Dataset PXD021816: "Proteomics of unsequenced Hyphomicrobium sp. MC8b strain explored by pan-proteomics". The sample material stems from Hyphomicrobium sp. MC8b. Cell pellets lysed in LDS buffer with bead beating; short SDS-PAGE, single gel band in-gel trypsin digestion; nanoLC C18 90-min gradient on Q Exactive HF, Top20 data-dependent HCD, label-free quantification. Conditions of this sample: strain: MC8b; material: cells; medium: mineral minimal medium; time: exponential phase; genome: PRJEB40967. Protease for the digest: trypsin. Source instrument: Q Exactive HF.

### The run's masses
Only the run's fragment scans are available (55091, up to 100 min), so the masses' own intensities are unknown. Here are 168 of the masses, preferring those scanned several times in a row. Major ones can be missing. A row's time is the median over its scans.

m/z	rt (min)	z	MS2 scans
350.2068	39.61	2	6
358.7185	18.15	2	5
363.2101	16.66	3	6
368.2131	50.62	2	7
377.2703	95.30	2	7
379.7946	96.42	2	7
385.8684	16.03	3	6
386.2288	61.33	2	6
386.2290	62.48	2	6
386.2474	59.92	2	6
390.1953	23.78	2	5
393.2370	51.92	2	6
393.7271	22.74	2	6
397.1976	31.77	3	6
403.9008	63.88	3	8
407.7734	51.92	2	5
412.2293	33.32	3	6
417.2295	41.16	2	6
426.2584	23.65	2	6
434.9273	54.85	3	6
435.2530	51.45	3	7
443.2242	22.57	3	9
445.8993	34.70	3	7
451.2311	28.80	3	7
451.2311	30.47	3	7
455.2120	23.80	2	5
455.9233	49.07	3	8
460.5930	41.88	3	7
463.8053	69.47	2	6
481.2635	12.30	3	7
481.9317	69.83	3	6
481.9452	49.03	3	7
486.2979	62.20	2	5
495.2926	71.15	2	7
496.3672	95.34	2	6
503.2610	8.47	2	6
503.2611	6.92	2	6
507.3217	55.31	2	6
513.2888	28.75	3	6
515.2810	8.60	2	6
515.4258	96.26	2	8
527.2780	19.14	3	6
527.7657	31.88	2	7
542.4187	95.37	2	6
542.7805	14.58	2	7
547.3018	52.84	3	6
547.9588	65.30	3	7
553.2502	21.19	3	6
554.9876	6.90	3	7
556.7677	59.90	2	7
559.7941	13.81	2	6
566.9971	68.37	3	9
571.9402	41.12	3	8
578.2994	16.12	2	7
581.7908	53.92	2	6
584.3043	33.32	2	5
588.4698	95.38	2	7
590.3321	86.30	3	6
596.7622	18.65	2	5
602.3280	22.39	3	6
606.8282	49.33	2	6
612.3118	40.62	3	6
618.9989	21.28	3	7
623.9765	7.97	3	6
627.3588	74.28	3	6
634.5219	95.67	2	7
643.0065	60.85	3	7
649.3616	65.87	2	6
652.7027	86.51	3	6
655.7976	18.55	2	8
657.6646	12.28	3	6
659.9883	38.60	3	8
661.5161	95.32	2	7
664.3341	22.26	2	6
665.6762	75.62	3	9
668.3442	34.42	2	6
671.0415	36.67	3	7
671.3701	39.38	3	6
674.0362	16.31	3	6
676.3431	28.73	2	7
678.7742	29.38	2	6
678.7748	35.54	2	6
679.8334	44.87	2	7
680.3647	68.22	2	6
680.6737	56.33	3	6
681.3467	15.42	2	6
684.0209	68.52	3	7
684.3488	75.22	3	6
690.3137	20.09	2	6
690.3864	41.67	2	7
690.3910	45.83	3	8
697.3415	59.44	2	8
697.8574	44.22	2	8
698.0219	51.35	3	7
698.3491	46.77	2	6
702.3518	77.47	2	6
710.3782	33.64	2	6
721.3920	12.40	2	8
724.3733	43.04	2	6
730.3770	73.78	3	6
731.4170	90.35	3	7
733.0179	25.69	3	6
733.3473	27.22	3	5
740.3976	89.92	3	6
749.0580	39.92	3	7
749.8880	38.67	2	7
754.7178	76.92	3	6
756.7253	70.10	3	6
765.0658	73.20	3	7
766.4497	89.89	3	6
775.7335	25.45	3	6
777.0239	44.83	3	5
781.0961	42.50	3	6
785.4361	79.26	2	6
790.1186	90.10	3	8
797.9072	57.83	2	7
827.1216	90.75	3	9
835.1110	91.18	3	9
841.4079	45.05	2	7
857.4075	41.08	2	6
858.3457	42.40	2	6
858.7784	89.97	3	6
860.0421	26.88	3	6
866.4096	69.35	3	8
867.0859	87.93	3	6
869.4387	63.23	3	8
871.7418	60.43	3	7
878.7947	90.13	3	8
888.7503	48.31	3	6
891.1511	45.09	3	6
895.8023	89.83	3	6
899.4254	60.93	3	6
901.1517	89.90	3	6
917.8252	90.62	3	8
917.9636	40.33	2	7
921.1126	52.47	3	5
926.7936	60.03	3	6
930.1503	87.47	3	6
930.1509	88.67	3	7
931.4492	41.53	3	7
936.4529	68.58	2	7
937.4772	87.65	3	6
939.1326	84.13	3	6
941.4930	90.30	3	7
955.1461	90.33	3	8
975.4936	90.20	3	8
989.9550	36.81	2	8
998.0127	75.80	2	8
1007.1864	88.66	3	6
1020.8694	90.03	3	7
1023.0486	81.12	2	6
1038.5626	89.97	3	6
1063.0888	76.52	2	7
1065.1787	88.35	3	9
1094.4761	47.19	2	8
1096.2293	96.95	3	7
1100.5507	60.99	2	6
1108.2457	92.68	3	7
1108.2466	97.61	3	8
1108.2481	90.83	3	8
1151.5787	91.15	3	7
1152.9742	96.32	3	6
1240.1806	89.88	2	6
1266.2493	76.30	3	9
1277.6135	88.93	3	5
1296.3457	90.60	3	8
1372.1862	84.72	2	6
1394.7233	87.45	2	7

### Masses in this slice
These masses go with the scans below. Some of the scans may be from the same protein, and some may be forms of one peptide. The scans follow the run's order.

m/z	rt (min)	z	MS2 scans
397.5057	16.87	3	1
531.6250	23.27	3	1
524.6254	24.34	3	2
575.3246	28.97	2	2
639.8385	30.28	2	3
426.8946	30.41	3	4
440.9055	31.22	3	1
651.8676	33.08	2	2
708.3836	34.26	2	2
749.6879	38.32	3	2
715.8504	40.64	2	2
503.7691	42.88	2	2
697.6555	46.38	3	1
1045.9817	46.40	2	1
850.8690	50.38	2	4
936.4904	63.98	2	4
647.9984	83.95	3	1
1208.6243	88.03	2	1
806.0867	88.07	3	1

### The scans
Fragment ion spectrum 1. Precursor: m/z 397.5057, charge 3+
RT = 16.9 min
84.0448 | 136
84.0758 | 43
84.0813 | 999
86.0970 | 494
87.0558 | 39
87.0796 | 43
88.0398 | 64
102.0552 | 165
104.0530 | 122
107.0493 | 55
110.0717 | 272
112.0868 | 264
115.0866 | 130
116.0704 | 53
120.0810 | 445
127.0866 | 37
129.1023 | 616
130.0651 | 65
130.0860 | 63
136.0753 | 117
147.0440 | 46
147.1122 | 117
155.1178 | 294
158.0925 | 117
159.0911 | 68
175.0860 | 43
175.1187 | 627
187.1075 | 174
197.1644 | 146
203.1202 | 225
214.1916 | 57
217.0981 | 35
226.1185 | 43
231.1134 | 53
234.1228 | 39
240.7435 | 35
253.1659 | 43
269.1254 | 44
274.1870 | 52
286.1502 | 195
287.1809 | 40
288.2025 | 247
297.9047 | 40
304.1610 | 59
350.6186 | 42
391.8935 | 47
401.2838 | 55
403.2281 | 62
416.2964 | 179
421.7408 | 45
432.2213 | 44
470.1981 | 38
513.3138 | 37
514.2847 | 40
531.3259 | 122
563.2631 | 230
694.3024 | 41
Putative peptide: none found

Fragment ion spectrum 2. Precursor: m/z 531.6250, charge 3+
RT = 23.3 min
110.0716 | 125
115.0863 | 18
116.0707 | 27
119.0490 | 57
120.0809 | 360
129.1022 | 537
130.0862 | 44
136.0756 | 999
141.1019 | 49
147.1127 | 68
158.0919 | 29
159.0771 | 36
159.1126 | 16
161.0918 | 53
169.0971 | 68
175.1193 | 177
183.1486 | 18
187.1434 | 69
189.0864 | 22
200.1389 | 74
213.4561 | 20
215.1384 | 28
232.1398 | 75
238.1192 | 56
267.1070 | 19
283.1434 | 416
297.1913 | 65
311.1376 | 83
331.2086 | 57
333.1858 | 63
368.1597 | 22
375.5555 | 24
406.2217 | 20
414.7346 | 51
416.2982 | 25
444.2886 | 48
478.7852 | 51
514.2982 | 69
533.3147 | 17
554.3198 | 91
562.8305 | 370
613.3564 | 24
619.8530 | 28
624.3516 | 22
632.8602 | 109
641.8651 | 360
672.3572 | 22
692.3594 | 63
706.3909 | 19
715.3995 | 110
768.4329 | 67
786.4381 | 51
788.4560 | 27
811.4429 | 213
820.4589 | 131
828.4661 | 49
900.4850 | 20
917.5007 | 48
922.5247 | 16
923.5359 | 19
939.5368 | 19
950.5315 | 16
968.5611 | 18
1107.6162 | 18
Putative peptide: YFGTPAKPLRESAR
Confidence: 99%
Close rivals: none close
From: UDP-3-O-acylglucosamine N-acyltransferase (lpxD, A0A1I7NFW3, Hyphomicrobium facile)
Assignments:
110.0716 | 125 "?"
115.0863 | 18 "?"
116.0707 | 27 "?"
119.0490 | 57 "?"
120.0809 | 360 "imm F"
129.1022 | 537 "?"
130.0862 | 44 "?"
136.0756 | 999 "imm Y"
141.1019 | 49 "internal PA-CO"
147.1127 | 68 "?"
158.0919 | 29 "y1-NH3"
159.0771 | 36 "internal GT"
159.1126 | 16 "?"
161.0918 | 53 "?"
169.0971 | 68 "internal PA"
175.1193 | 177 "y1"
183.1486 | 18 "?"
187.1434 | 69 "?"
189.0864 | 22 "?"
200.1389 | 74 "internal AK"
213.4561 | 20 "?"
215.1384 | 28 "?"
232.1398 | 75 "?"
238.1192 | 56 "?"
267.1070 | 19 "?"
283.1434 | 416 "a2"
297.1913 | 65 "internal PAK"
311.1376 | 83 "b2"
331.2086 | 57 "?"
333.1858 | 63 "y3"
368.1597 | 22 "b3"
375.5555 | 24 "?"
406.2217 | 20 "y7-NH3++"
414.7346 | 51 "y7++"
416.2982 | 25 "?"
444.2886 | 48 "?"
478.7852 | 51 "y8++"
514.2982 | 69 "y9++"
533.3147 | 17 "?"
554.3198 | 91 "y10-NH3++"
562.8305 | 370 "y10++"
613.3564 | 24 "y11++"
619.8530 | 28 "?"
624.3516 | 22 "?"
632.8602 | 109 "y12-H2O++"
641.8651 | 360 "y12++"
672.3572 | 22 "?"
692.3594 | 63 "?"
706.3909 | 19 "y13-H2O++"
715.3995 | 110 "y13++"
768.4329 | 67 "?"
786.4381 | 51 "?"
788.4560 | 27 "?"
811.4429 | 213 "y7-NH3"
820.4589 | 131 "?"
828.4661 | 49 "y7"
900.4850 | 20 "?"
917.5007 | 48 "?"
922.5247 | 16 "?"
923.5359 | 19 "?"
939.5368 | 19 "y8-NH3"
950.5315 | 16 "?"
968.5611 | 18 "?"
1107.6162 | 18 "y10-NH3"

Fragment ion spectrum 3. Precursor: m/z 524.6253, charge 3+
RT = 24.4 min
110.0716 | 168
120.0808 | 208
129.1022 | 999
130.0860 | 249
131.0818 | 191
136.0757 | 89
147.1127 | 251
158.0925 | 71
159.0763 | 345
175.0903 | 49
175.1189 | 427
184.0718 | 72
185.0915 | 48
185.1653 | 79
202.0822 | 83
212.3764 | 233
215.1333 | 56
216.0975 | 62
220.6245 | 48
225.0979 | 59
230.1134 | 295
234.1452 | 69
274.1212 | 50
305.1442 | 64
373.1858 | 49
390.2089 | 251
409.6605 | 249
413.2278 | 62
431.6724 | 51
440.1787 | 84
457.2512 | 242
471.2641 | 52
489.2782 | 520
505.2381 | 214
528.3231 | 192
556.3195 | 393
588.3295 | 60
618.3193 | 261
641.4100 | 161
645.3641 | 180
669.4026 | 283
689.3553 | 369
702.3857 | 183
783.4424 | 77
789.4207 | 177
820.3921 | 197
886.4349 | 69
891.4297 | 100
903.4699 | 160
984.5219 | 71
Putative peptide: RAQTVLNSGGVVSQR
Confidence: 99%
Close rivals: none close
From: Peptidoglycan-associated lipoprotein (pal, N0BFB4, Hyphomicrobium denitrificans)
Assignments:
110.0716 | 168 "?"
120.0808 | 208 "?"
129.1022 | 999 "?"
130.0860 | 249 "?"
131.0818 | 191 "?"
136.0757 | 89 "?"
147.1127 | 251 "?"
158.0925 | 71 "y1-NH3"
159.0763 | 345 "?"
175.0903 | 49 "?"
175.1189 | 427 "y1"
184.0718 | 72 "internal SGG-H2O"
185.0915 | 48 "?"
185.1653 | 79 "?"
202.0822 | 83 "internal SGG"
212.3764 | 233 "?"
215.1333 | 56 "?"
216.0975 | 62 "?"
220.6245 | 48 "?"
225.0979 | 59 "?"
230.1134 | 295 "?"
234.1452 | 69 "?"
274.1212 | 50 "?"
305.1442 | 64 "?"
373.1858 | 49 "y3-NH3"
390.2089 | 251 "y3"
409.6605 | 249 "?"
413.2278 | 62 "?"
431.6724 | 51 "?"
440.1787 | 84 "?"
457.2512 | 242 "b4"
471.2641 | 52 "y4-H2O"
489.2782 | 520 "y4"
505.2381 | 214 "?"
528.3231 | 192 "a5"
556.3195 | 393 "b5"
588.3295 | 60 "?"
618.3193 | 261 "?"
641.4100 | 161 "a6"
645.3641 | 180 "y6"
669.4026 | 283 "b6"
689.3553 | 369 "?"
702.3857 | 183 "y7"
783.4424 | 77 "b7"
789.4207 | 177 "y8"
820.3921 | 197 "?"
886.4349 | 69 "y9-NH3"
891.4297 | 100 "?"
903.4699 | 160 "y9"
984.5219 | 71 "b10"

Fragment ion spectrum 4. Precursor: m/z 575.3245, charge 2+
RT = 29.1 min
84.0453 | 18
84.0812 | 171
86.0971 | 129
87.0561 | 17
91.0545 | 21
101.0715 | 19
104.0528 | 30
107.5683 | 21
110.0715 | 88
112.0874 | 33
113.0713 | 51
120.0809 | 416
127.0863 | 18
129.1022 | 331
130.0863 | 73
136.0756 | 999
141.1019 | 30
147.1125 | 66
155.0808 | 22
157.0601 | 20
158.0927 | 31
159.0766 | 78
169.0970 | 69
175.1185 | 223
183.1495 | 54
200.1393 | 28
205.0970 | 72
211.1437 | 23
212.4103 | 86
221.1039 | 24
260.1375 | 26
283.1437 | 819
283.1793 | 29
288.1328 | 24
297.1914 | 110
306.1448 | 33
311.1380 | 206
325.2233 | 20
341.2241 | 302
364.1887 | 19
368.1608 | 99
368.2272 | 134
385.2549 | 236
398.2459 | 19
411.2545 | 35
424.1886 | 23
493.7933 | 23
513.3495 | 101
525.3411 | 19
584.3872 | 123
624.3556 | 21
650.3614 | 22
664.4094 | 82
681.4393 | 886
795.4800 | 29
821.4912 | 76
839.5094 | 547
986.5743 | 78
Compared with scan 2, the neutral mass is about 443.22 Da lighter. The peaks in common include scan 2's b2, b3 and y1. Shifted by that mass, divided by the ion's charge: that scan's y7 to 385.2549 (y3 here), y10++ to 341.2241 (y6++ here), y13++ to 493.7933 (y9++ here).
Putative peptide: YFGTPAKPLR
Confidence: 99%
Close rivals: none close
From: UDP-3-O-acylglucosamine N-acyltransferase (lpxD, A0A1I7NFW3, Hyphomicrobium facile)
Assignments:
84.0453 | 18 "?"
84.0812 | 171 "imm K-NH3"
86.0971 | 129 "imm L/I"
87.0561 | 17 "?"
91.0545 | 21 "?"
101.0715 | 19 "?"
104.0528 | 30 "?"
107.5683 | 21 "?"
110.0715 | 88 "?"
112.0874 | 33 "imm R-NH3"
113.0713 | 51 "?"
120.0809 | 416 "imm F"
127.0863 | 18 "?"
129.1022 | 331 "?"
130.0863 | 73 "?"
136.0756 | 999 "imm Y"
141.1019 | 30 "internal PA-CO"
147.1125 | 66 "?"
155.0808 | 22 "?"
157.0601 | 20 "?"
158.0927 | 31 "y1-NH3"
159.0766 | 78 "internal GT"
169.0970 | 69 "internal PA"
175.1185 | 223 "y1"
183.1495 | 54 "internal PL-CO"
200.1393 | 28 "internal AK"
205.0970 | 72 "internal FG"
211.1437 | 23 "internal PL"
212.4103 | 86 "?"
221.1039 | 24 "?"
260.1375 | 26 "?"
283.1437 | 819 "a2"
283.1793 | 29 "?"
288.1328 | 24 "internal FGT-H2O"
297.1914 | 110 "internal PAK"
306.1448 | 33 "internal FGT"
311.1380 | 206 "b2"
325.2233 | 20 "?"
341.2241 | 302 "y6++"
364.1887 | 19 "?"
368.1608 | 99 "b3"
368.2272 | 134 "y3-NH3"
385.2549 | 236 "y3"
398.2459 | 19 "?"
411.2545 | 35 "y8-H2O++"
424.1886 | 23 "?"
493.7933 | 23 "y9++"
513.3495 | 101 "y4"
525.3411 | 19 "?"
584.3872 | 123 "y5"
624.3556 | 21 "?"
650.3614 | 22 "?"
664.4094 | 82 "y6-NH3"
681.4393 | 886 "y6"
795.4800 | 29 "?"
821.4912 | 76 "y8-H2O"
839.5094 | 547 "y8"
986.5743 | 78 "y9"

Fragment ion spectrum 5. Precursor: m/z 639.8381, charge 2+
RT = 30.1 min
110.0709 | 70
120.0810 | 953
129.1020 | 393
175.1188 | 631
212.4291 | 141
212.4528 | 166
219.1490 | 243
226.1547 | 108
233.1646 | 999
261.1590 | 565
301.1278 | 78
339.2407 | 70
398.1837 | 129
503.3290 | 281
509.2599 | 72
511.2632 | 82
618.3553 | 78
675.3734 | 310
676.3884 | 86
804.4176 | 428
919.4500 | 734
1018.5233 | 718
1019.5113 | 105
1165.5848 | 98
Putative peptide: IFVDEGDTVKR
Confidence: 99%
Close rivals: none close
Assignments:
110.0709 | 70 "?"
120.0810 | 953 "imm F"
129.1020 | 393 "?"
175.1188 | 631 "y1"
212.4291 | 141 "?"
212.4528 | 166 "?"
219.1490 | 243 "?"
226.1547 | 108 "?"
233.1646 | 999 "a2"
261.1590 | 565 "b2"
301.1278 | 78 "?"
339.2407 | 70 "?"
398.1837 | 129 "?"
503.3290 | 281 "y4"
509.2599 | 72 "?"
511.2632 | 82 "?"
618.3553 | 78 "y5"
675.3734 | 310 "y6"
676.3884 | 86 "?"
804.4176 | 428 "y7"
919.4500 | 734 "y8"
1018.5233 | 718 "y9"
1019.5113 | 105 "?"
1165.5848 | 98 "y10"

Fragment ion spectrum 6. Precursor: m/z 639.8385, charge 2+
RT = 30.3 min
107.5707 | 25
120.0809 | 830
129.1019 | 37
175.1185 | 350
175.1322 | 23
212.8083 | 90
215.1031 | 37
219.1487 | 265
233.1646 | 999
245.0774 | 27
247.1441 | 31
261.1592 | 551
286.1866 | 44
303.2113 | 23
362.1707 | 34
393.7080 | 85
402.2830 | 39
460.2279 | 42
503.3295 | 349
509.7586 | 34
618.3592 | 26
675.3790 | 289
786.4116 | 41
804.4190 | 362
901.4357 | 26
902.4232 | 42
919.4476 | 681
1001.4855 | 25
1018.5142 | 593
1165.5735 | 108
The same precursor as scan 5 and at about the same time. The peaks in common include scan 5's y1, y4, y5, y6, y7, y8, y9 and y10.
Putative peptide: IFVDEGDTVKR
Confidence: 99%
Close rivals: none close
Assignments:
107.5707 | 25 "?"
120.0809 | 830 "imm F"
129.1019 | 37 "?"
175.1185 | 350 "y1"
175.1322 | 23 "?"
212.8083 | 90 "?"
215.1031 | 37 "internal VD"
219.1487 | 265 "internal FV-CO"
233.1646 | 999 "a2"
245.0774 | 27 "internal DE"
247.1441 | 31 "internal FV"
261.1592 | 551 "b2"
286.1866 | 44 "y2-NH3"
303.2113 | 23 "y2"
362.1707 | 34 "internal FVD"
393.7080 | 85 "y7-H2O++"
402.2830 | 39 "y3"
460.2279 | 42 "y8++"
503.3295 | 349 "y4"
509.7586 | 34 "y9++"
618.3592 | 26 "y5"
675.3790 | 289 "y6"
786.4116 | 41 "y7-H2O"
804.4190 | 362 "y7"
901.4357 | 26 "y8-H2O"
902.4232 | 42 "y8-NH3"
919.4476 | 681 "y8"
1001.4855 | 25 "y9-NH3"
1018.5142 | 593 "y9"
1165.5735 | 108 "y10"

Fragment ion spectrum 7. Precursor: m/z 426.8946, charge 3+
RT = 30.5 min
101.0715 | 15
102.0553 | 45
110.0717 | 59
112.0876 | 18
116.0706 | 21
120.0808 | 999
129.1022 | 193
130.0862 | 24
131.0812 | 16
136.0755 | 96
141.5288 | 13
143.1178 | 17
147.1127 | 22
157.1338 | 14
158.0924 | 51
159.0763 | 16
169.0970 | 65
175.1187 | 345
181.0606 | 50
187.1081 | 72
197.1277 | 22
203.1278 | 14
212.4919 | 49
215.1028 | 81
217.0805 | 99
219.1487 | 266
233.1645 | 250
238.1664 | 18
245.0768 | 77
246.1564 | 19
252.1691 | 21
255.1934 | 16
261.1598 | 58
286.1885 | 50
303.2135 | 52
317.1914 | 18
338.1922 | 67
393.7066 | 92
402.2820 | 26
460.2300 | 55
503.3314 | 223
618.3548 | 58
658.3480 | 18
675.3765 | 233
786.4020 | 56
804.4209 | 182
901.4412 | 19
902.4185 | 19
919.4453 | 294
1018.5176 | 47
Same neutral mass as scan 5, at another charge and at about the same time. Recurring here: scan 5's b2, y1, y4, y5, y6, y7, y8 and y9.
Putative peptide: IFVDEGDTVKR
Confidence: 99%
Close rivals: none close
Assignments:
101.0715 | 15 "?"
102.0553 | 45 "imm E"
110.0717 | 59 "?"
112.0876 | 18 "imm R-NH3"
116.0706 | 21 "?"
120.0808 | 999 "imm F"
129.1022 | 193 "?"
130.0862 | 24 "?"
131.0812 | 16 "?"
136.0755 | 96 "?"
141.5288 | 13 "?"
143.1178 | 17 "?"
147.1127 | 22 "?"
157.1338 | 14 "?"
158.0924 | 51 "y1-NH3"
159.0763 | 16 "?"
169.0970 | 65 "?"
175.1187 | 345 "y1"
181.0606 | 50 "?"
187.1081 | 72 "internal VD-CO"
197.1277 | 22 "?"
203.1278 | 14 "?"
212.4919 | 49 "?"
215.1028 | 81 "internal VD"
217.0805 | 99 "internal DT"
219.1487 | 266 "?"
233.1645 | 250 "a2"
238.1664 | 18 "?"
245.0768 | 77 "internal DE"
246.1564 | 19 "?"
252.1691 | 21 "y4++"
255.1934 | 16 "?"
261.1598 | 58 "b2"
286.1885 | 50 "y2-NH3"
303.2135 | 52 "y2"
317.1914 | 18 "?"
338.1922 | 67 "y6++"
393.7066 | 92 "y7-H2O++"
402.2820 | 26 "y3"
460.2300 | 55 "y8++"
503.3314 | 223 "y4"
618.3548 | 58 "y5"
658.3480 | 18 "y6-NH3"
675.3765 | 233 "y6"
786.4020 | 56 "y7-H2O"
804.4209 | 182 "y7"
901.4412 | 19 "y8-H2O"
902.4185 | 19 "y8-NH3"
919.4453 | 294 "y8"
1018.5176 | 47 "y9"

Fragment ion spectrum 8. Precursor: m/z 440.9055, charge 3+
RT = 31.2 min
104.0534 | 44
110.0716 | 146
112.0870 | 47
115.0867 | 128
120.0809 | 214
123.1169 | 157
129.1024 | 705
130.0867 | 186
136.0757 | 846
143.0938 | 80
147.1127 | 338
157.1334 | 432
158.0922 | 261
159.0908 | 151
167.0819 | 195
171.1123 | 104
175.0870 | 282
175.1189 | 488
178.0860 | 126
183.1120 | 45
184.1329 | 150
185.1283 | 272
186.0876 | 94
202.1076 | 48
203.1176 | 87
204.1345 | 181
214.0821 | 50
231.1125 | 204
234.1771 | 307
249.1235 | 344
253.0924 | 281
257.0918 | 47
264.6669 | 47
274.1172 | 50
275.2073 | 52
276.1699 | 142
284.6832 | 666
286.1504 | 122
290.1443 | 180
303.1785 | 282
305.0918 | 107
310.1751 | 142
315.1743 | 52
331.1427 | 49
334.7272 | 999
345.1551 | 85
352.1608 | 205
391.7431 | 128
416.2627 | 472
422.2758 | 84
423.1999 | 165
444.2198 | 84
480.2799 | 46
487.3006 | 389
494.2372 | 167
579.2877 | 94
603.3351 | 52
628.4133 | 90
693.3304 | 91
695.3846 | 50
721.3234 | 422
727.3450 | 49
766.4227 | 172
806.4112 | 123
Putative peptide: GTREYNIALGAR
Confidence: 99%
Close rivals: none close
From: Peptidoglycan-associated lipoprotein (pal, N0BFB4, Hyphomicrobium denitrificans)
Assignments:
104.0534 | 44 "?"
110.0716 | 146 "?"
112.0870 | 47 "imm R-NH3"
115.0867 | 128 "?"
120.0809 | 214 "?"
123.1169 | 157 "?"
129.1024 | 705 "?"
130.0867 | 186 "?"
136.0757 | 846 "imm Y"
143.0938 | 80 "?"
147.1127 | 338 "?"
157.1334 | 432 "?"
158.0922 | 261 "b3++"
159.0908 | 151 "?"
167.0819 | 195 "?"
171.1123 | 104 "?"
175.0870 | 282 "?"
175.1189 | 488 "y1"
178.0860 | 126 "?"
183.1120 | 45 "?"
184.1329 | 150 "?"
185.1283 | 272 "?"
186.0876 | 94 "?"
202.1076 | 48 "?"
203.1176 | 87 "?"
204.1345 | 181 "?"
214.0821 | 50 "?"
231.1125 | 204 "?"
234.1771 | 307 "?"
249.1235 | 344 "?"
253.0924 | 281 "?"
257.0918 | 47 "?"
264.6669 | 47 "?"
274.1172 | 50 "?"
275.2073 | 52 "?"
276.1699 | 142 "?"
284.6832 | 666 "?"
286.1504 | 122 "y3-NH3"
290.1443 | 180 "?"
303.1785 | 282 "y3"
305.0918 | 107 "?"
310.1751 | 142 "?"
315.1743 | 52 "b3"
331.1427 | 49 "?"
334.7272 | 999 "?"
345.1551 | 85 "?"
352.1608 | 205 "b6-H2O++"
391.7431 | 128 "?"
416.2627 | 472 "y4"
422.2758 | 84 "?"
423.1999 | 165 "?"
444.2198 | 84 "b4"
480.2799 | 46 "?"
487.3006 | 389 "y5"
494.2372 | 167 "?"
579.2877 | 94 "?"
603.3351 | 52 "?"
628.4133 | 90 "?"
693.3304 | 91 "a6"
695.3846 | 50 "?"
721.3234 | 422 "b6"
727.3450 | 49 "?"
766.4227 | 172 "?"
806.4112 | 123 "?"

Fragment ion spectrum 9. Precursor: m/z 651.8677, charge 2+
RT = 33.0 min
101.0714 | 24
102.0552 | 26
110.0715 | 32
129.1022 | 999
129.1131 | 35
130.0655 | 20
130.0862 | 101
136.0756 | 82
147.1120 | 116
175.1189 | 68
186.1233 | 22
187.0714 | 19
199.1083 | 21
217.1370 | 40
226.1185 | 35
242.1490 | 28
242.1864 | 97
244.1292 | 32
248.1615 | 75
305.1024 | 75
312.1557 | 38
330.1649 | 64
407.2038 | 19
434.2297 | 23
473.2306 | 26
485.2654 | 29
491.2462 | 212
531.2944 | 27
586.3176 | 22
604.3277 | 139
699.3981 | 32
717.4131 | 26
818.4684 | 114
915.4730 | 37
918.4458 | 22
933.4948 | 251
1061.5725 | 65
Putative peptide: GALKDTIIGE(me)GSK
Confidence: 75%
Close rivals: something else (prob. 25%)
From: UDP-3-O-acylglucosamine N-acyltransferase (lpxD, A0A1I7NFW3, Hyphomicrobium facile), if the peptide is right
Assignments:
101.0714 | 24 "a2"
102.0552 | 26 "?"
110.0715 | 32 "?"
129.1022 | 999 "y1-H2O"
129.1131 | 35 "?"
130.0655 | 20 "?"
130.0862 | 101 "y1-NH3"
136.0756 | 82 "?"
147.1120 | 116 "y1"
175.1189 | 68 "?"
186.1233 | 22 "?"
187.0714 | 19 "?"
199.1083 | 21 "?"
217.1370 | 40 "?"
226.1185 | 35 "?"
242.1490 | 28 "b3"
242.1864 | 97 "internal LK"
244.1292 | 32 "internal KD"
248.1615 | 75 "?"
305.1024 | 75 "?"
312.1557 | 38 "internal DTI-H2O"
330.1649 | 64 "internal DTI"
407.2038 | 19 "?"
434.2297 | 23 "y4"
473.2306 | 26 "y5-H2O"
485.2654 | 29 "b5"
491.2462 | 212 "y5"
531.2944 | 27 "y10++"
586.3176 | 22 "b6"
604.3277 | 139 "y6"
699.3981 | 32 "b7"
717.4131 | 26 "y7"
818.4684 | 114 "y8"
915.4730 | 37 "y9-H2O"
918.4458 | 22 "?"
933.4948 | 251 "y9"
1061.5725 | 65 "y10"

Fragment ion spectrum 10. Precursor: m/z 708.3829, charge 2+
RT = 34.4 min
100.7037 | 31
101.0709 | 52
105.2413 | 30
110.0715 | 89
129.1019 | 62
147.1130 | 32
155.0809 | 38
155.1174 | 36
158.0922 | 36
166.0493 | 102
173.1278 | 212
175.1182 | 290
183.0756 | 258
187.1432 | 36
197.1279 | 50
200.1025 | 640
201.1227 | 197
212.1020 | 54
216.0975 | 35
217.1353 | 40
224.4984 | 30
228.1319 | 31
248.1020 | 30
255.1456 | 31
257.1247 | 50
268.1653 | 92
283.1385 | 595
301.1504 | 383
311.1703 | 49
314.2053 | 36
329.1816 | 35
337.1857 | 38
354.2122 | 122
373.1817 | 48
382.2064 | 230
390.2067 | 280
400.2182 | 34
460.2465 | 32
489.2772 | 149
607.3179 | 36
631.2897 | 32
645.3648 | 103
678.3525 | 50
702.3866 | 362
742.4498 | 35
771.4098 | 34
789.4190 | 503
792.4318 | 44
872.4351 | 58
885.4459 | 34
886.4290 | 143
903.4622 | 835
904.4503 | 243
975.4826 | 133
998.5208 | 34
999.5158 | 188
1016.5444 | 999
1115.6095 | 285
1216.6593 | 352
Relative to scan 3, the neutral mass is about 156.10 Da lighter. Shared peaks include scan 3's y1, y3, y4, y6, y7, y8 and y9. Shifted by that mass: scan 3's b4 to 301.1504 (b3 here), b5 to 400.2182 (b4 here).
Putative peptide: AQTVLNSGGVVSQR
Confidence: 99%
Close rivals: none close
From: Peptidoglycan-associated lipoprotein (pal, N0BFB4, Hyphomicrobium denitrificans)
Assignments:
100.7037 | 31 "?"
101.0709 | 52 "imm Q"
105.2413 | 30 "?"
110.0715 | 89 "?"
129.1019 | 62 "?"
147.1130 | 32 "?"
155.0809 | 38 "?"
155.1174 | 36 "?"
158.0922 | 36 "y1-NH3"
166.0493 | 102 "?"
173.1278 | 212 "internal TV-CO"
175.1182 | 290 "y1"
183.0756 | 258 "b2-NH3"
187.1432 | 36 "?"
197.1279 | 50 "?"
200.1025 | 640 "b2"
201.1227 | 197 "internal TV"
212.1020 | 54 "?"
216.0975 | 35 "internal SQ"
217.1353 | 40 "?"
224.4984 | 30 "?"
228.1319 | 31 "internal LN"
248.1020 | 30 "?"
255.1456 | 31 "?"
257.1247 | 50 "?"
268.1653 | 92 "?"
283.1385 | 595 "b3-H2O"
301.1504 | 383 "b3"
311.1703 | 49 "internal QTV-H2O"
314.2053 | 36 "internal TVL"
329.1816 | 35 "internal QTV"
337.1857 | 38 "?"
354.2122 | 122 "?"
373.1817 | 48 "y3-NH3"
382.2064 | 230 "b4-H2O"
390.2067 | 280 "y3"
400.2182 | 34 "b4"
460.2465 | 32 "?"
489.2772 | 149 "y4"
607.3179 | 36 "?"
631.2897 | 32 "?"
645.3648 | 103 "y6"
678.3525 | 50 "?"
702.3866 | 362 "y7"
742.4498 | 35 "?"
771.4098 | 34 "?"
789.4190 | 503 "y8"
792.4318 | 44 "?"
872.4351 | 58 "?"
885.4459 | 34 "y9-H2O"
886.4290 | 143 "y9-NH3"
903.4622 | 835 "y9"
904.4503 | 243 "?"
975.4826 | 133 "?"
998.5208 | 34 "?"
999.5158 | 188 "y10-NH3"
1016.5444 | 999 "y10"
1115.6095 | 285 "y11"
1216.6593 | 352 "y12"

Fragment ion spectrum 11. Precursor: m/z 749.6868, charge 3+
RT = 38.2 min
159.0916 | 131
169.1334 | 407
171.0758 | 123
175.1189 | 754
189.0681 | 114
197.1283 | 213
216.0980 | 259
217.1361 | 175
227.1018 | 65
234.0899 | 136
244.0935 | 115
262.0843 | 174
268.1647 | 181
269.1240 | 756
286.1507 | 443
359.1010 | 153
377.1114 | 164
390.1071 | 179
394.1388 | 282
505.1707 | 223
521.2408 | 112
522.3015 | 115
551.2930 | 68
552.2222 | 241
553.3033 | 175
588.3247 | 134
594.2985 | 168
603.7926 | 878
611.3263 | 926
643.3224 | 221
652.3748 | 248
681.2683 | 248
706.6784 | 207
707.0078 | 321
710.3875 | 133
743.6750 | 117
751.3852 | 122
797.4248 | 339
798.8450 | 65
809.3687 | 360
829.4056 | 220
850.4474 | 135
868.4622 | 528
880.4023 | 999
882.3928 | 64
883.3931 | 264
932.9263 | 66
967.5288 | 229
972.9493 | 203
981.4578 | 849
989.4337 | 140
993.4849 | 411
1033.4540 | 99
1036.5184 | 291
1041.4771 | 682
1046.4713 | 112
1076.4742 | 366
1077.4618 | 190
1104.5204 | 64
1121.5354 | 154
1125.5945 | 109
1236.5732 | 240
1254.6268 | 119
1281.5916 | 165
Putative peptide: ERPVAVC(cam)NDISC(cam)WSQNRR
Confidence: 90%
Close rivals: none close
From: Peptidoglycan-associated lipoprotein (pal, N0BFB4, Hyphomicrobium denitrificans)
Assignments:
159.0916 | 131 "imm W"
169.1334 | 407 "?"
171.0758 | 123 "?"
175.1189 | 754 "y1"
189.0681 | 114 "?"
197.1283 | 213 "?"
216.0980 | 259 "?"
217.1361 | 175 "?"
227.1018 | 65 "?"
234.0899 | 136 "?"
244.0935 | 115 "?"
262.0843 | 174 "?"
268.1647 | 181 "internal PVA"
269.1240 | 756 "b2-NH3"
286.1507 | 443 "b2"
359.1010 | 153 "?"
377.1114 | 164 "?"
390.1071 | 179 "internal C(cam)ND"
394.1388 | 282 "?"
505.1707 | 223 "?"
521.2408 | 112 "b9++"
522.3015 | 115 "?"
551.2930 | 68 "?"
552.2222 | 241 "?"
553.3033 | 175 "b5"
588.3247 | 134 "?"
594.2985 | 168 "?"
603.7926 | 878 "y9++"
611.3263 | 926 "?"
643.3224 | 221 "y5-NH3"
652.3748 | 248 "b6"
681.2683 | 248 "?"
706.6784 | 207 "?"
707.0078 | 321 "?"
710.3875 | 133 "?"
743.6750 | 117 "prec-H2O+++"
751.3852 | 122 "?"
797.4248 | 339 "?"
798.8450 | 65 "?"
809.3687 | 360 "?"
829.4056 | 220 "y6-NH3"
850.4474 | 135 "?"
868.4622 | 528 "?"
880.4023 | 999 "?"
882.3928 | 64 "?"
883.3931 | 264 "y14++"
932.9263 | 66 "y15++"
967.5288 | 229 "?"
972.9493 | 203 "y16-NH3++"
981.4578 | 849 "y16++"
989.4337 | 140 "y7-NH3"
993.4849 | 411 "?"
1033.4540 | 99 "?"
1036.5184 | 291 "?"
1041.4771 | 682 "b9"
1046.4713 | 112 "?"
1076.4742 | 366 "y8-NH3"
1077.4618 | 190 "?"
1104.5204 | 64 "?"
1121.5354 | 154 "?"
1125.5945 | 109 "?"
1236.5732 | 240 "?"
1254.6268 | 119 "?"
1281.5916 | 165 "?"
Probably mixed in: C(cam)TDQIAKEMMDR/2 at m/z 749.33, with b2 262.0843, b3 377.1114, b4 505.1707, y4 552.2222, y5 681.2683, y7 880.4023, y8 993.4849, b9 1077.4618, y9 1121.5354, y10 1236.5732

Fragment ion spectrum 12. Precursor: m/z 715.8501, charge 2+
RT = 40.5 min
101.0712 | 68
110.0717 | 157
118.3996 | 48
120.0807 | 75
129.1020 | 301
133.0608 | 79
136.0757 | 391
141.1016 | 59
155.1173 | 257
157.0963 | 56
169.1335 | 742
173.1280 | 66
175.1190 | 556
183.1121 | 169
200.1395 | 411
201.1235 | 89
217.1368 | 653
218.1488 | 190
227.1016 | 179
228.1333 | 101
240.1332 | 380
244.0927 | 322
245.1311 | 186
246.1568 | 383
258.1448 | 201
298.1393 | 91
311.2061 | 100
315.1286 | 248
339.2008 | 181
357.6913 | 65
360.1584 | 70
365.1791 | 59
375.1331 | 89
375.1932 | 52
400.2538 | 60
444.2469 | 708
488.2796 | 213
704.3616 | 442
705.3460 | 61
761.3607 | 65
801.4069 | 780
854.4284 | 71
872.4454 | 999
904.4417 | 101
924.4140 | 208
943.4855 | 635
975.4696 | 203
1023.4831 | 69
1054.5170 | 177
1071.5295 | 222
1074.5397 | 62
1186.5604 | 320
Putative peptide: LMDQAASPEIE(me)GR
Confidence: 50%
Close rivals: LMDQAASPEIEGR(me) (prob. 15%); something else (prob. 35%)
From: Protein p34 (SAMN04488557_0442, A0A1I7MVC7, Hyphomicrobium facile), if the peptide is right
Assignments (best match):
101.0712 | 68 "imm Q"
110.0717 | 157 "?"
118.3996 | 48 "?"
120.0807 | 75 "?"
129.1020 | 301 "?"
133.0608 | 79 "?"
136.0757 | 391 "?"
141.1016 | 59 "?"
155.1173 | 257 "?"
157.0963 | 56 "?"
169.1335 | 742 "?"
173.1280 | 66 "?"
175.1190 | 556 "y1"
183.1121 | 169 "?"
200.1395 | 411 "?"
201.1235 | 89 "?"
217.1368 | 653 "a2"
218.1488 | 190 "?"
227.1016 | 179 "internal PE"
228.1333 | 101 "?"
240.1332 | 380 "?"
244.0927 | 322 "internal DQ"
245.1311 | 186 "b2"
246.1568 | 383 "?"
258.1448 | 201 "?"
298.1393 | 91 "?"
311.2061 | 100 "?"
315.1286 | 248 "internal DQA"
339.2008 | 181 "?"
357.6913 | 65 "y6++"
360.1584 | 70 "b3"
365.1791 | 59 "?"
375.1331 | 89 "internal MDQ"
375.1932 | 52 "y3"
400.2538 | 60 "?"
444.2469 | 708 "?"
488.2796 | 213 "y4"
704.3616 | 442 "?"
705.3460 | 61 "?"
761.3607 | 65 "?"
801.4069 | 780 "y7"
854.4284 | 71 "y8-H2O"
872.4454 | 999 "y8"
904.4417 | 101 "?"
924.4140 | 208 "?"
943.4855 | 635 "y9"
975.4696 | 203 "?"
1023.4831 | 69 "?"
1054.5170 | 177 "y10-NH3"
1071.5295 | 222 "y10"
1074.5397 | 62 "?"
1186.5604 | 320 "y11"

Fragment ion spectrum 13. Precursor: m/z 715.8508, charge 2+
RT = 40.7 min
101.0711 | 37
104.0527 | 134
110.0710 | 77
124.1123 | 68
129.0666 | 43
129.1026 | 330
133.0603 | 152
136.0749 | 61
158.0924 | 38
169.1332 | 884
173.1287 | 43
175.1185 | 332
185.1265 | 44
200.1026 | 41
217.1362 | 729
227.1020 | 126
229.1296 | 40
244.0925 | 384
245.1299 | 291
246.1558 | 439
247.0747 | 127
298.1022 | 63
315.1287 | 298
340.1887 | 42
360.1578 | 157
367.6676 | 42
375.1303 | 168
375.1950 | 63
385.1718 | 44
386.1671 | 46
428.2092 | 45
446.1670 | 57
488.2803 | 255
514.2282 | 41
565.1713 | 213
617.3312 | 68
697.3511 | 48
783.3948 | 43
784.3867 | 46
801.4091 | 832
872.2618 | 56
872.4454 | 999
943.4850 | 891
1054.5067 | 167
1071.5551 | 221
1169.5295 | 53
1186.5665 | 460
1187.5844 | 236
Putative peptide: LMDQAASPEIE(me)GR
Confidence: 70%
Close rivals: LMDQAASPEIEGR(me) (prob. 10%); something else (prob. 20%)
From: Protein p34 (SAMN04488557_0442, A0A1I7MVC7, Hyphomicrobium facile), if the peptide is right
Assignments (best match):
101.0711 | 37 "imm Q"
104.0527 | 134 "imm M"
110.0710 | 77 "?"
124.1123 | 68 "?"
129.0666 | 43 "?"
129.1026 | 330 "?"
133.0603 | 152 "?"
136.0749 | 61 "?"
158.0924 | 38 "y1-NH3"
169.1332 | 884 "?"
173.1287 | 43 "?"
175.1185 | 332 "y1"
185.1265 | 44 "?"
200.1026 | 41 "internal QA"
217.1362 | 729 "a2"
227.1020 | 126 "internal PE"
229.1296 | 40 "?"
244.0925 | 384 "internal DQ"
245.1299 | 291 "b2"
246.1558 | 439 "?"
247.0747 | 127 "internal MD"
298.1022 | 63 "?"
315.1287 | 298 "internal DQA"
340.1887 | 42 "internal PEI"
360.1578 | 157 "b3"
367.6676 | 42 "?"
375.1303 | 168 "internal MDQ"
375.1950 | 63 "y3"
385.1718 | 44 "internal ASPE"
386.1671 | 46 "internal DQAA"
428.2092 | 45 "y8-NH3++"
446.1670 | 57 "internal MDQA"
488.2803 | 255 "y4"
514.2282 | 41 "?"
565.1713 | 213 "?"
617.3312 | 68 "y5"
697.3511 | 48 "y6-NH3"
783.3948 | 43 "y7-H2O"
784.3867 | 46 "y7-NH3"
801.4091 | 832 "y7"
872.2618 | 56 "?"
872.4454 | 999 "y8"
943.4850 | 891 "y9"
1054.5067 | 167 "y10-NH3"
1071.5551 | 221 "y10"
1169.5295 | 53 "y11-NH3"
1186.5665 | 460 "y11"
1187.5844 | 236 "?"

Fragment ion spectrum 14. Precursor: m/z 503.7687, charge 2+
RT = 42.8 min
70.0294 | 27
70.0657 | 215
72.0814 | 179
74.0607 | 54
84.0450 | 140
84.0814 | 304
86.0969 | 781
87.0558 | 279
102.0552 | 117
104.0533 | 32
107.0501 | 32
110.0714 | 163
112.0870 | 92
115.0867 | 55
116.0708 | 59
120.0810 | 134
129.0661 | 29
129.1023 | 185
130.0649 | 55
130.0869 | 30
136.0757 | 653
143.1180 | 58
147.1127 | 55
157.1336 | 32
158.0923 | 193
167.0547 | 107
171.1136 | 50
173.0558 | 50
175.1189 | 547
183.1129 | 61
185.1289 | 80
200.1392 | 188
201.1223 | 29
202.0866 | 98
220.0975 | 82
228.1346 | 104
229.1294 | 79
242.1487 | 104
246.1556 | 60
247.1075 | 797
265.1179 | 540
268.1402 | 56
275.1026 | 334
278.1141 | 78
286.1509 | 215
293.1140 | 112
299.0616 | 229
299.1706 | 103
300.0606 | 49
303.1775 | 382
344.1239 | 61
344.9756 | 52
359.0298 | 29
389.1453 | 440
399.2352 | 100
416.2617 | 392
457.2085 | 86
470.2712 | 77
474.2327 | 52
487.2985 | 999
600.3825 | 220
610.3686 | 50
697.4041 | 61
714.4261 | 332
Against scan 8, this peptide measures about 314.17 Da lighter. The peaks in common include that scan's y1, y3, y4 and y5.
Putative peptide: EYNIALGAR
Confidence: 99%
Close rivals: none close
From: Peptidoglycan-associated lipoprotein (pal, N0BFB4, Hyphomicrobium denitrificans)
Assignments:
70.0294 | 27 "?"
70.0657 | 215 "?"
72.0814 | 179 "?"
74.0607 | 54 "?"
84.0450 | 140 "imm E-H2O"
84.0814 | 304 "?"
86.0969 | 781 "imm L/I"
87.0558 | 279 "imm N"
102.0552 | 117 "a1"
104.0533 | 32 "?"
107.0501 | 32 "?"
110.0714 | 163 "?"
112.0870 | 92 "imm R-NH3"
115.0867 | 55 "?"
116.0708 | 59 "?"
120.0810 | 134 "?"
129.0661 | 29 "internal GA"
129.1023 | 185 "?"
130.0649 | 55 "?"
130.0869 | 30 "?"
136.0757 | 653 "imm Y"
143.1180 | 58 "internal LG-CO"
147.1127 | 55 "?"
157.1336 | 32 "internal IA-CO"
158.0923 | 193 "y1-NH3"
167.0547 | 107 "?"
171.1136 | 50 "internal LG"
173.0558 | 50 "?"
175.1189 | 547 "y1"
183.1129 | 61 "?"
185.1289 | 80 "internal IA"
200.1392 | 188 "internal NI-CO"
201.1223 | 29 "?"
202.0866 | 98 "?"
220.0975 | 82 "?"
228.1346 | 104 "internal NI"
229.1294 | 79 "y2-NH3"
242.1487 | 104 "internal ALG"
246.1556 | 60 "y2"
247.1075 | 797 "?"
265.1179 | 540 "a2"
268.1402 | 56 "?"
275.1026 | 334 "b2-H2O"
278.1141 | 78 "internal YN"
286.1509 | 215 "y3-NH3"
293.1140 | 112 "b2"
299.0616 | 229 "?"
299.1706 | 103 "internal NIA"
300.0606 | 49 "?"
303.1775 | 382 "y3"
344.1239 | 61 "?"
344.9756 | 52 "?"
359.0298 | 29 "?"
389.1453 | 440 "b3-H2O"
399.2352 | 100 "y4-NH3"
416.2617 | 392 "y4"
457.2085 | 86 "?"
470.2712 | 77 "y5-NH3"
474.2327 | 52 "?"
487.2985 | 999 "y5"
600.3825 | 220 "y6"
610.3686 | 50 "?"
697.4041 | 61 "y7-NH3"
714.4261 | 332 "y7"

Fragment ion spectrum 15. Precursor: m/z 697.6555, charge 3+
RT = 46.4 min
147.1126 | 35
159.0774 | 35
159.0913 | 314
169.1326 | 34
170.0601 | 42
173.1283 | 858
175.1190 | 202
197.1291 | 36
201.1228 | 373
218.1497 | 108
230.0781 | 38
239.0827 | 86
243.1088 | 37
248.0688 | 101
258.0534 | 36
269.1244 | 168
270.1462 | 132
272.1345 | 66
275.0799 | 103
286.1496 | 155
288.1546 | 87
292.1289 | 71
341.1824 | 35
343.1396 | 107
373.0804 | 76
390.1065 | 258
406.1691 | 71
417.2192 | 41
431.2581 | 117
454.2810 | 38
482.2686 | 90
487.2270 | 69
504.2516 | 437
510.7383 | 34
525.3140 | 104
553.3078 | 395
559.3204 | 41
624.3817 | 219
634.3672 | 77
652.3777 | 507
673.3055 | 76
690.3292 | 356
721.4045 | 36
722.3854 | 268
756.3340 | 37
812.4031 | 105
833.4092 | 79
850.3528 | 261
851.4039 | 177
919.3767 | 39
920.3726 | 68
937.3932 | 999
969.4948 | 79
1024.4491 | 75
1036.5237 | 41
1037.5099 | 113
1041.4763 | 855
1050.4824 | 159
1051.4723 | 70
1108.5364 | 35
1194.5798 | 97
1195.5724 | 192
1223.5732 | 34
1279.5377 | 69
Against scan 11, the neutral mass is about 156.09 Da lighter. Recurring here: that scan's b2, b5, b6, b9 and y1.
Putative peptide: ERPVAVC(cam)NDISC(cam)WSQNR
Confidence: 99%
Close rivals: none close
From: Peptidoglycan-associated lipoprotein (pal, N0BFB4, Hyphomicrobium denitrificans)
Assignments:
147.1126 | 35 "?"
159.0774 | 35 "?"
159.0913 | 314 "imm W"
169.1326 | 34 "internal PV-CO"
170.0601 | 42 "?"
173.1283 | 858 "internal IS-CO"
175.1190 | 202 "y1"
197.1291 | 36 "internal PV"
201.1228 | 373 "internal IS"
218.1497 | 108 "?"
230.0781 | 38 "internal ND"
239.0827 | 86 "?"
243.1088 | 37 "internal QN"
248.0688 | 101 "internal SC(cam)"
258.0534 | 36 "?"
269.1244 | 168 "b2-NH3"
270.1462 | 132 "?"
272.1345 | 66 "y2-NH3"
275.0799 | 103 "internal C(cam)N"
286.1496 | 155 "b2"
288.1546 | 87 "?"
292.1289 | 71 "?"
341.1824 | 35 "?"
343.1396 | 107 "?"
373.0804 | 76 "?"
390.1065 | 258 "internal C(cam)ND"
406.1691 | 71 "?"
417.2192 | 41 "y3"
431.2581 | 117 "?"
454.2810 | 38 "?"
482.2686 | 90 "b4"
487.2270 | 69 "y4-NH3"
504.2516 | 437 "y4"
510.7383 | 34 "?"
525.3140 | 104 "a5"
553.3078 | 395 "b5"
559.3204 | 41 "?"
624.3817 | 219 "a6"
634.3672 | 77 "b6-H2O"
652.3777 | 507 "b6"
673.3055 | 76 "y5-NH3"
690.3292 | 356 "y5"
721.4045 | 36 "?"
722.3854 | 268 "?"
756.3340 | 37 "?"
812.4031 | 105 "b7"
833.4092 | 79 "?"
850.3528 | 261 "y6"
851.4039 | 177 "?"
919.3767 | 39 "y7-H2O"
920.3726 | 68 "y7-NH3"
937.3932 | 999 "y7"
969.4948 | 79 "?"
1024.4491 | 75 "b9-NH3"
1036.5237 | 41 "?"
1037.5099 | 113 "?"
1041.4763 | 855 "b9"
1050.4824 | 159 "y8"
1051.4723 | 70 "?"
1108.5364 | 35 "?"
1194.5798 | 97 "?"
1195.5724 | 192 "?"
1223.5732 | 34 "b11-H2O"
1279.5377 | 69 "y10"

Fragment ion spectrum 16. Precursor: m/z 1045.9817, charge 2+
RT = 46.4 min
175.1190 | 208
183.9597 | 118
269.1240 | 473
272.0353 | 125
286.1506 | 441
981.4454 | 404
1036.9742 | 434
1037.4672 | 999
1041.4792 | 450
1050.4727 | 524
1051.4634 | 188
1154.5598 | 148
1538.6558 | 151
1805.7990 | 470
Same neutral mass as scan 15, in a different charge state and at about the same time. The peaks in common include that scan's b2, b9, y1 and y8.
Putative peptide: ERPVAVC(cam)NDISC(cam)WSQNR
Confidence: 90%
Close rivals: none close
From: Peptidoglycan-associated lipoprotein (pal, N0BFB4, Hyphomicrobium denitrificans)
Assignments:
175.1190 | 208 "y1"
183.9597 | 118 "?"
269.1240 | 473 "b2-NH3"
272.0353 | 125 "?"
286.1506 | 441 "b2"
981.4454 | 404 "y16++"
1036.9742 | 434 "prec-H2O++"
1037.4672 | 999 "prec-NH3++"
1041.4792 | 450 "b9"
1050.4727 | 524 "y8"
1051.4634 | 188 "?"
1154.5598 | 148 "b10"
1538.6558 | 151 "y12"
1805.7990 | 470 "y15"

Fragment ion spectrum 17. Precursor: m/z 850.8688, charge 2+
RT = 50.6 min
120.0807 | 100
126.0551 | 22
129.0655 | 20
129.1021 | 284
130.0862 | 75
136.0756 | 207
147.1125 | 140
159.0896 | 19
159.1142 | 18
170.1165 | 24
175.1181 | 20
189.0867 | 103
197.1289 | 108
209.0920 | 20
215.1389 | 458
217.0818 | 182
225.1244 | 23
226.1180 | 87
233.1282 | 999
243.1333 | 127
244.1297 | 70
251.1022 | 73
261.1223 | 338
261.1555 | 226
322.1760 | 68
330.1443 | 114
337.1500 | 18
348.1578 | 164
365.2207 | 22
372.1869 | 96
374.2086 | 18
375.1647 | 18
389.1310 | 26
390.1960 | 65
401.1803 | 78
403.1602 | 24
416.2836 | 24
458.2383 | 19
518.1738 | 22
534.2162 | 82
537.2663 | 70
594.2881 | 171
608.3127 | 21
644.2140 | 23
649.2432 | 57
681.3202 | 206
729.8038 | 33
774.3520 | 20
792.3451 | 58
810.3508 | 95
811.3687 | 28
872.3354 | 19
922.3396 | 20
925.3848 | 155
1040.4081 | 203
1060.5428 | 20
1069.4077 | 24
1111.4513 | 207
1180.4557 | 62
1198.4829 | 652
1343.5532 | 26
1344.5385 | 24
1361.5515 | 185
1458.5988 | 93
Putative peptide: unassigned

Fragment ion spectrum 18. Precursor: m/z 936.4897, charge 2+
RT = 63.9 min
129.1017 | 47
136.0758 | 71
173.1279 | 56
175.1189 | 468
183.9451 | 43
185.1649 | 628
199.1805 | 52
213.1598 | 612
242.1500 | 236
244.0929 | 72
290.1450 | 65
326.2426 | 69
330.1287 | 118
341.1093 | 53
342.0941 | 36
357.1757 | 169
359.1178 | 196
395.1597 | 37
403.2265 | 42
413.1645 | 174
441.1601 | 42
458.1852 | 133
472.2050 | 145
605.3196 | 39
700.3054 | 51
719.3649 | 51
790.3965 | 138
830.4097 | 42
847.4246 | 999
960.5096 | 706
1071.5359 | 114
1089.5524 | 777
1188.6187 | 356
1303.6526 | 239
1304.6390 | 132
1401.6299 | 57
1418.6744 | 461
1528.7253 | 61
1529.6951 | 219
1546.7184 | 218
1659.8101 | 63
Putative peptide: VIIQDDVEIGANTTIDR
Confidence: 99%
Close rivals: none close
From: UDP-3-O-acylglucosamine N-acyltransferase (lpxD, A0A1I7NFW3, Hyphomicrobium facile)
Assignments:
129.1017 | 47 "?"
136.0758 | 71 "?"
173.1279 | 56 "?"
175.1189 | 468 "y1"
183.9451 | 43 "?"
185.1649 | 628 "a2"
199.1805 | 52 "?"
213.1598 | 612 "b2"
242.1500 | 236 "internal IQ"
244.0929 | 72 "internal QD"
290.1450 | 65 "y2"
326.2426 | 69 "b3"
330.1287 | 118 "internal DDV"
341.1093 | 53 "?"
342.0941 | 36 "?"
357.1757 | 169 "internal IQD"
359.1178 | 196 "internal QDD"
395.1597 | 37 "?"
403.2265 | 42 "y3"
413.1645 | 174 "?"
441.1601 | 42 "?"
458.1852 | 133 "internal QDDV"
472.2050 | 145 "internal IQDD"
605.3196 | 39 "y5"
700.3054 | 51 "?"
719.3649 | 51 "y6"
790.3965 | 138 "y7"
830.4097 | 42 "y15++"
847.4246 | 999 "y8"
960.5096 | 706 "y9"
1071.5359 | 114 "y10-H2O"
1089.5524 | 777 "y10"
1188.6187 | 356 "y11"
1303.6526 | 239 "y12"
1304.6390 | 132 "?"
1401.6299 | 57 "y13-NH3"
1418.6744 | 461 "y13"
1528.7253 | 61 "y14-H2O"
1529.6951 | 219 "y14-NH3"
1546.7184 | 218 "y14"
1659.8101 | 63 "y15"

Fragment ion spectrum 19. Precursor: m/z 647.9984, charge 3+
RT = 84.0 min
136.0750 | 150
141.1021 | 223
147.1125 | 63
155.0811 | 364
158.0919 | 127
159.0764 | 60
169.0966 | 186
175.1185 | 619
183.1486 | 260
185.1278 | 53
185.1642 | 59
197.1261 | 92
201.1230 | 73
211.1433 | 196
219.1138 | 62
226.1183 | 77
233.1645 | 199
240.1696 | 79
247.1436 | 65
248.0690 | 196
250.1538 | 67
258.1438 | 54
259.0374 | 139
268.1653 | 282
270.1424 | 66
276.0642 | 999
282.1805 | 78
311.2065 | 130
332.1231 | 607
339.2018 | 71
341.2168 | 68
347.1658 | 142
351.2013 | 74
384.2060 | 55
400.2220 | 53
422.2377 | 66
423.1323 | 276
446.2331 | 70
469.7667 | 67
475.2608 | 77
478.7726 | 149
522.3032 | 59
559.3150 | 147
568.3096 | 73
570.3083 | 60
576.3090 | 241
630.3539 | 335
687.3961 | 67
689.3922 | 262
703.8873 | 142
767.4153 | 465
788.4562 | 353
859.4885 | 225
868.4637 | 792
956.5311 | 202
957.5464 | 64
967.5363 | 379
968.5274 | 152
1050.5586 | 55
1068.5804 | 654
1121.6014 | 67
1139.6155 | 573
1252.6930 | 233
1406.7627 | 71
Putative peptide: DC(cam)FIGPLATVTHALVGDR
Confidence: 99%
Close rivals: none close
From: UDP-3-O-acylglucosamine N-acyltransferase (lpxD, A0A1I7NFW3, Hyphomicrobium facile)
Assignments:
136.0750 | 150 "?"
141.1021 | 223 "?"
147.1125 | 63 "?"
155.0811 | 364 "internal GP"
158.0919 | 127 "y1-NH3"
159.0764 | 60 "?"
169.0966 | 186 "?"
175.1185 | 619 "y1"
183.1486 | 260 "internal PL-CO"
185.1278 | 53 "internal LA"
185.1642 | 59 "?"
197.1261 | 92 "?"
201.1230 | 73 "internal TV"
211.1433 | 196 "internal PL"
219.1138 | 62 "?"
226.1183 | 77 "?"
233.1645 | 199 "?"
240.1696 | 79 "?"
247.1436 | 65 "?"
248.0690 | 196 "a2"
250.1538 | 67 "?"
258.1438 | 54 "?"
259.0374 | 139 "?"
268.1653 | 282 "internal IGP"
270.1424 | 66 "?"
276.0642 | 999 "b2"
282.1805 | 78 "internal PLA"
311.2065 | 130 "?"
332.1231 | 607 "?"
339.2018 | 71 "internal GPLA"
341.2168 | 68 "internal ALVG"
347.1658 | 142 "y3"
351.2013 | 74 "?"
384.2060 | 55 "y7++"
400.2220 | 53 "?"
422.2377 | 66 "?"
423.1323 | 276 "b3"
446.2331 | 70 "y4"
469.7667 | 67 "?"
475.2608 | 77 "y9-H2O++"
478.7726 | 149 "?"
522.3032 | 59 "?"
559.3150 | 147 "y5"
568.3096 | 73 "?"
570.3083 | 60 "y11++"
576.3090 | 241 "?"
630.3539 | 335 "y6"
687.3961 | 67 "?"
689.3922 | 262 "?"
703.8873 | 142 "y14++"
767.4153 | 465 "y7"
788.4562 | 353 "?"
859.4885 | 225 "?"
868.4637 | 792 "y8"
956.5311 | 202 "?"
957.5464 | 64 "?"
967.5363 | 379 "y9"
968.5274 | 152 "?"
1050.5586 | 55 "y10-H2O"
1068.5804 | 654 "y10"
1121.6014 | 67 "y11-H2O"
1139.6155 | 573 "y11"
1252.6930 | 233 "y12"
1406.7627 | 71 "y14"

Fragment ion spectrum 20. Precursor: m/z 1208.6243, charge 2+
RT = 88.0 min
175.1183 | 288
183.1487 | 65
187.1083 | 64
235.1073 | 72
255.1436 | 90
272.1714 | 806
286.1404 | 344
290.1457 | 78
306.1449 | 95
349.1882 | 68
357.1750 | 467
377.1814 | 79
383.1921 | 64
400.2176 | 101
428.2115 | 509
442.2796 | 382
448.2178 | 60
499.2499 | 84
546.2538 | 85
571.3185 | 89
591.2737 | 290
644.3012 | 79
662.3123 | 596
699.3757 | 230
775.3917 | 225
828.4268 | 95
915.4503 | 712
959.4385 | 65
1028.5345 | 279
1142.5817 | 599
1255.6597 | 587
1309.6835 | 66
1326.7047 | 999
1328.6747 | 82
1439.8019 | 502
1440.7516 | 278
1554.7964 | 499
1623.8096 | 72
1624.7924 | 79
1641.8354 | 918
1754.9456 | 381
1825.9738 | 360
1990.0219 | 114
Putative peptide: DIAAAYGISDIALNISEQEGLPR
Confidence: 95%
Close rivals: DIAAAGYISDIALNISEQEGLPR (prob. 5%)
From: Glycosyltransferase involved in cell wall bisynthesis (SAMN04488557_0266, A0A1I7MU90, Hyphomicrobium facile)
Assignments (best match):
175.1183 | 288 "y1"
183.1487 | 65 "?"
187.1083 | 64 "?"
235.1073 | 72 "internal AY"
255.1436 | 90 "y2-NH3"
272.1714 | 806 "y2"
286.1404 | 344 "?"
290.1457 | 78 "?"
306.1449 | 95 "internal AAY"
349.1882 | 68 "?"
357.1750 | 467 "?"
377.1814 | 79 "internal AAAY"
383.1921 | 64 "?"
400.2176 | 101 "?"
428.2115 | 509 "internal QEGL"
442.2796 | 382 "y4"
448.2178 | 60 "?"
499.2499 | 84 "?"
546.2538 | 85 "?"
571.3185 | 89 "y5"
591.2737 | 290 "?"
644.3012 | 79 "b7-H2O"
662.3123 | 596 "b7"
699.3757 | 230 "y6"
775.3917 | 225 "b8"
828.4268 | 95 "y7"
915.4503 | 712 "y8"
959.4385 | 65 "b10-H2O"
1028.5345 | 279 "y9"
1142.5817 | 599 "y10"
1255.6597 | 587 "y11"
1309.6835 | 66 "y12-NH3"
1326.7047 | 999 "y12"
1328.6747 | 82 "?"
1439.8019 | 502 "y13"
1440.7516 | 278 "?"
1554.7964 | 499 "y14"
1623.8096 | 72 "y15-H2O"
1624.7924 | 79 "y15-NH3"
1641.8354 | 918 "y15"
1754.9456 | 381 "y16"
1825.9738 | 360 "?"
1990.0219 | 114 "?"

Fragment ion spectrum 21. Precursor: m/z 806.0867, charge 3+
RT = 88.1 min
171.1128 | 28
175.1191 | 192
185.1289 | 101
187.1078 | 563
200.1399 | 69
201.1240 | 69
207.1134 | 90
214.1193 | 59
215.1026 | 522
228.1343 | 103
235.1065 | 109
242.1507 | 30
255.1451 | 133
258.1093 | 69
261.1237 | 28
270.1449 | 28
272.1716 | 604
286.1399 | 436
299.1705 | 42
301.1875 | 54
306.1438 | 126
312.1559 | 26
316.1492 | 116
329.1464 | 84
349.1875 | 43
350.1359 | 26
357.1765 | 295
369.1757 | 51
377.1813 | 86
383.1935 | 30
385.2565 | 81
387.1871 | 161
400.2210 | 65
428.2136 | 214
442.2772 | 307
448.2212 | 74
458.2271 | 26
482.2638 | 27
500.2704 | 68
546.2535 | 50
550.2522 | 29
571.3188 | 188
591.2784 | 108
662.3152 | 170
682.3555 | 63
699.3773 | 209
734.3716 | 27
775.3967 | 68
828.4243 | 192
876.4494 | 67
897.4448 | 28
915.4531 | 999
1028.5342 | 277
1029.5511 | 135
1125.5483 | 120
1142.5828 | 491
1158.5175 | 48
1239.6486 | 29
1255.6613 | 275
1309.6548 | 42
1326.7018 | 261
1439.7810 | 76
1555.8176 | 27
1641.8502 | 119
Same neutral mass as scan 20, in a different charge state and at about the same time. The peaks in common include scan 20's y7, y8, y9, y10, y11, y12, y13 and y15.
Putative peptide: DIAAAYGISDIALNISEQEGLPR
Confidence: 99%
Close rivals: none close
From: Glycosyltransferase involved in cell wall bisynthesis (SAMN04488557_0266, A0A1I7MU90, Hyphomicrobium facile)
Assignments:
171.1128 | 28 "internal GI"
175.1191 | 192 "y1"
185.1289 | 101 "internal IA"
187.1078 | 563 "?"
200.1399 | 69 "internal LN-CO"
201.1240 | 69 "a2"
207.1134 | 90 "internal AY-CO"
214.1193 | 59 "internal AAA"
215.1026 | 522 "?"
228.1343 | 103 "internal LN"
235.1065 | 109 "internal AY"
242.1507 | 30 "?"
255.1451 | 133 "y2-NH3"
258.1093 | 69 "internal EQ"
261.1237 | 28 "?"
270.1449 | 28 "?"
272.1716 | 604 "y2"
286.1399 | 436 "?"
299.1705 | 42 "internal ALN"
301.1875 | 54 "?"
306.1438 | 126 "internal AAY"
312.1559 | 26 "?"
316.1492 | 116 "internal ISD"
329.1464 | 84 "?"
349.1875 | 43 "?"
350.1359 | 26 "?"
357.1765 | 295 "?"
369.1757 | 51 "?"
377.1813 | 86 "internal AAAY"
383.1935 | 30 "?"
385.2565 | 81 "y3"
387.1871 | 161 "internal SDIA"
400.2210 | 65 "?"
428.2136 | 214 "internal QEGL"
442.2772 | 307 "y4"
448.2212 | 74 "?"
458.2271 | 26 "y8++"
482.2638 | 27 "?"
500.2704 | 68 "?"
546.2535 | 50 "?"
550.2522 | 29 "?"
571.3188 | 188 "y5"
591.2784 | 108 "?"
662.3152 | 170 "b7"
682.3555 | 63 "y6-NH3"
699.3773 | 209 "y6"
734.3716 | 27 "?"
775.3967 | 68 "b8"
828.4243 | 192 "y7"
876.4494 | 67 "?"
897.4448 | 28 "y8-H2O"
915.4531 | 999 "y8"
1028.5342 | 277 "y9"
1029.5511 | 135 "?"
1125.5483 | 120 "y10-NH3"
1142.5828 | 491 "y10"
1158.5175 | 48 "?"
1239.6486 | 29 "?"
1255.6613 | 275 "y11"
1309.6548 | 42 "?"
1326.7018 | 261 "y12"
1439.7810 | 76 "y13"
1555.8176 | 27 "?"
1641.8502 | 119 "y15"

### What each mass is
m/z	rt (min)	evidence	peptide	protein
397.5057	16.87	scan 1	unassigned	-
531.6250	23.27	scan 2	YFGTPAKPLRESAR	lpxD
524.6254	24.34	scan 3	RAQTVLNSGGVVSQR	pal
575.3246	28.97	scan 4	YFGTPAKPLR	lpxD
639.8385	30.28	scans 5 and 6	IFVDEGDTVKR	-
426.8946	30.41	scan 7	IFVDEGDTVKR	-
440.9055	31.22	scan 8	GTREYNIALGAR	pal
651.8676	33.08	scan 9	GALKDTIIGE(me)GSK (uncertain)	lpxD, if the peptide is right
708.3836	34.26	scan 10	AQTVLNSGGVVSQR	pal
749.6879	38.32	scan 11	ERPVAVC(cam)NDISC(cam)WSQNRR	pal
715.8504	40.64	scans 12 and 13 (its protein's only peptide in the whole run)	LMDQAASPEIE(me)GR (uncertain)	Protein p34 (A0A1I7MVC7), if the peptide is right (rests on one peptide)
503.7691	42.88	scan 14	EYNIALGAR	pal
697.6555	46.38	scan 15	ERPVAVC(cam)NDISC(cam)WSQNR	pal
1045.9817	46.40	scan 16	ERPVAVC(cam)NDISC(cam)WSQNR	pal
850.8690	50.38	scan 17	unassigned	-
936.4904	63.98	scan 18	VIIQDDVEIGANTTIDR	lpxD
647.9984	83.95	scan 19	DC(cam)FIGPLATVTHALVGDR	lpxD
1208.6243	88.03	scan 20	DIAAAYGISDIALNISEQEGLPR	Glycosyltransferase involved in cell wall bisynthesis (A0A1I7MU90)
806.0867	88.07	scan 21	DIAAAYGISDIALNISEQEGLPR	Glycosyltransferase involved in cell wall bisynthesis (A0A1I7MU90)

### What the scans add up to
- Scans 2, 4, 18 and 19: 4 peptides of UDP-3-O-acylglucosamine N-acyltransferase (lpxD, A0A1I7NFW3, Hyphomicrobium facile). These scans cover residues 165-182, 214-230 and 314-327 of its 353 residues. Scan 9 may belong here too.
- Scans 3, 8, 10, 11, 14, 15 and 16: 6 peptides of Peptidoglycan-associated lipoprotein (pal, N0BFB4, Hyphomicrobium denitrificans). These scans cover residues 102-113 and 140-171 of its 171 residues.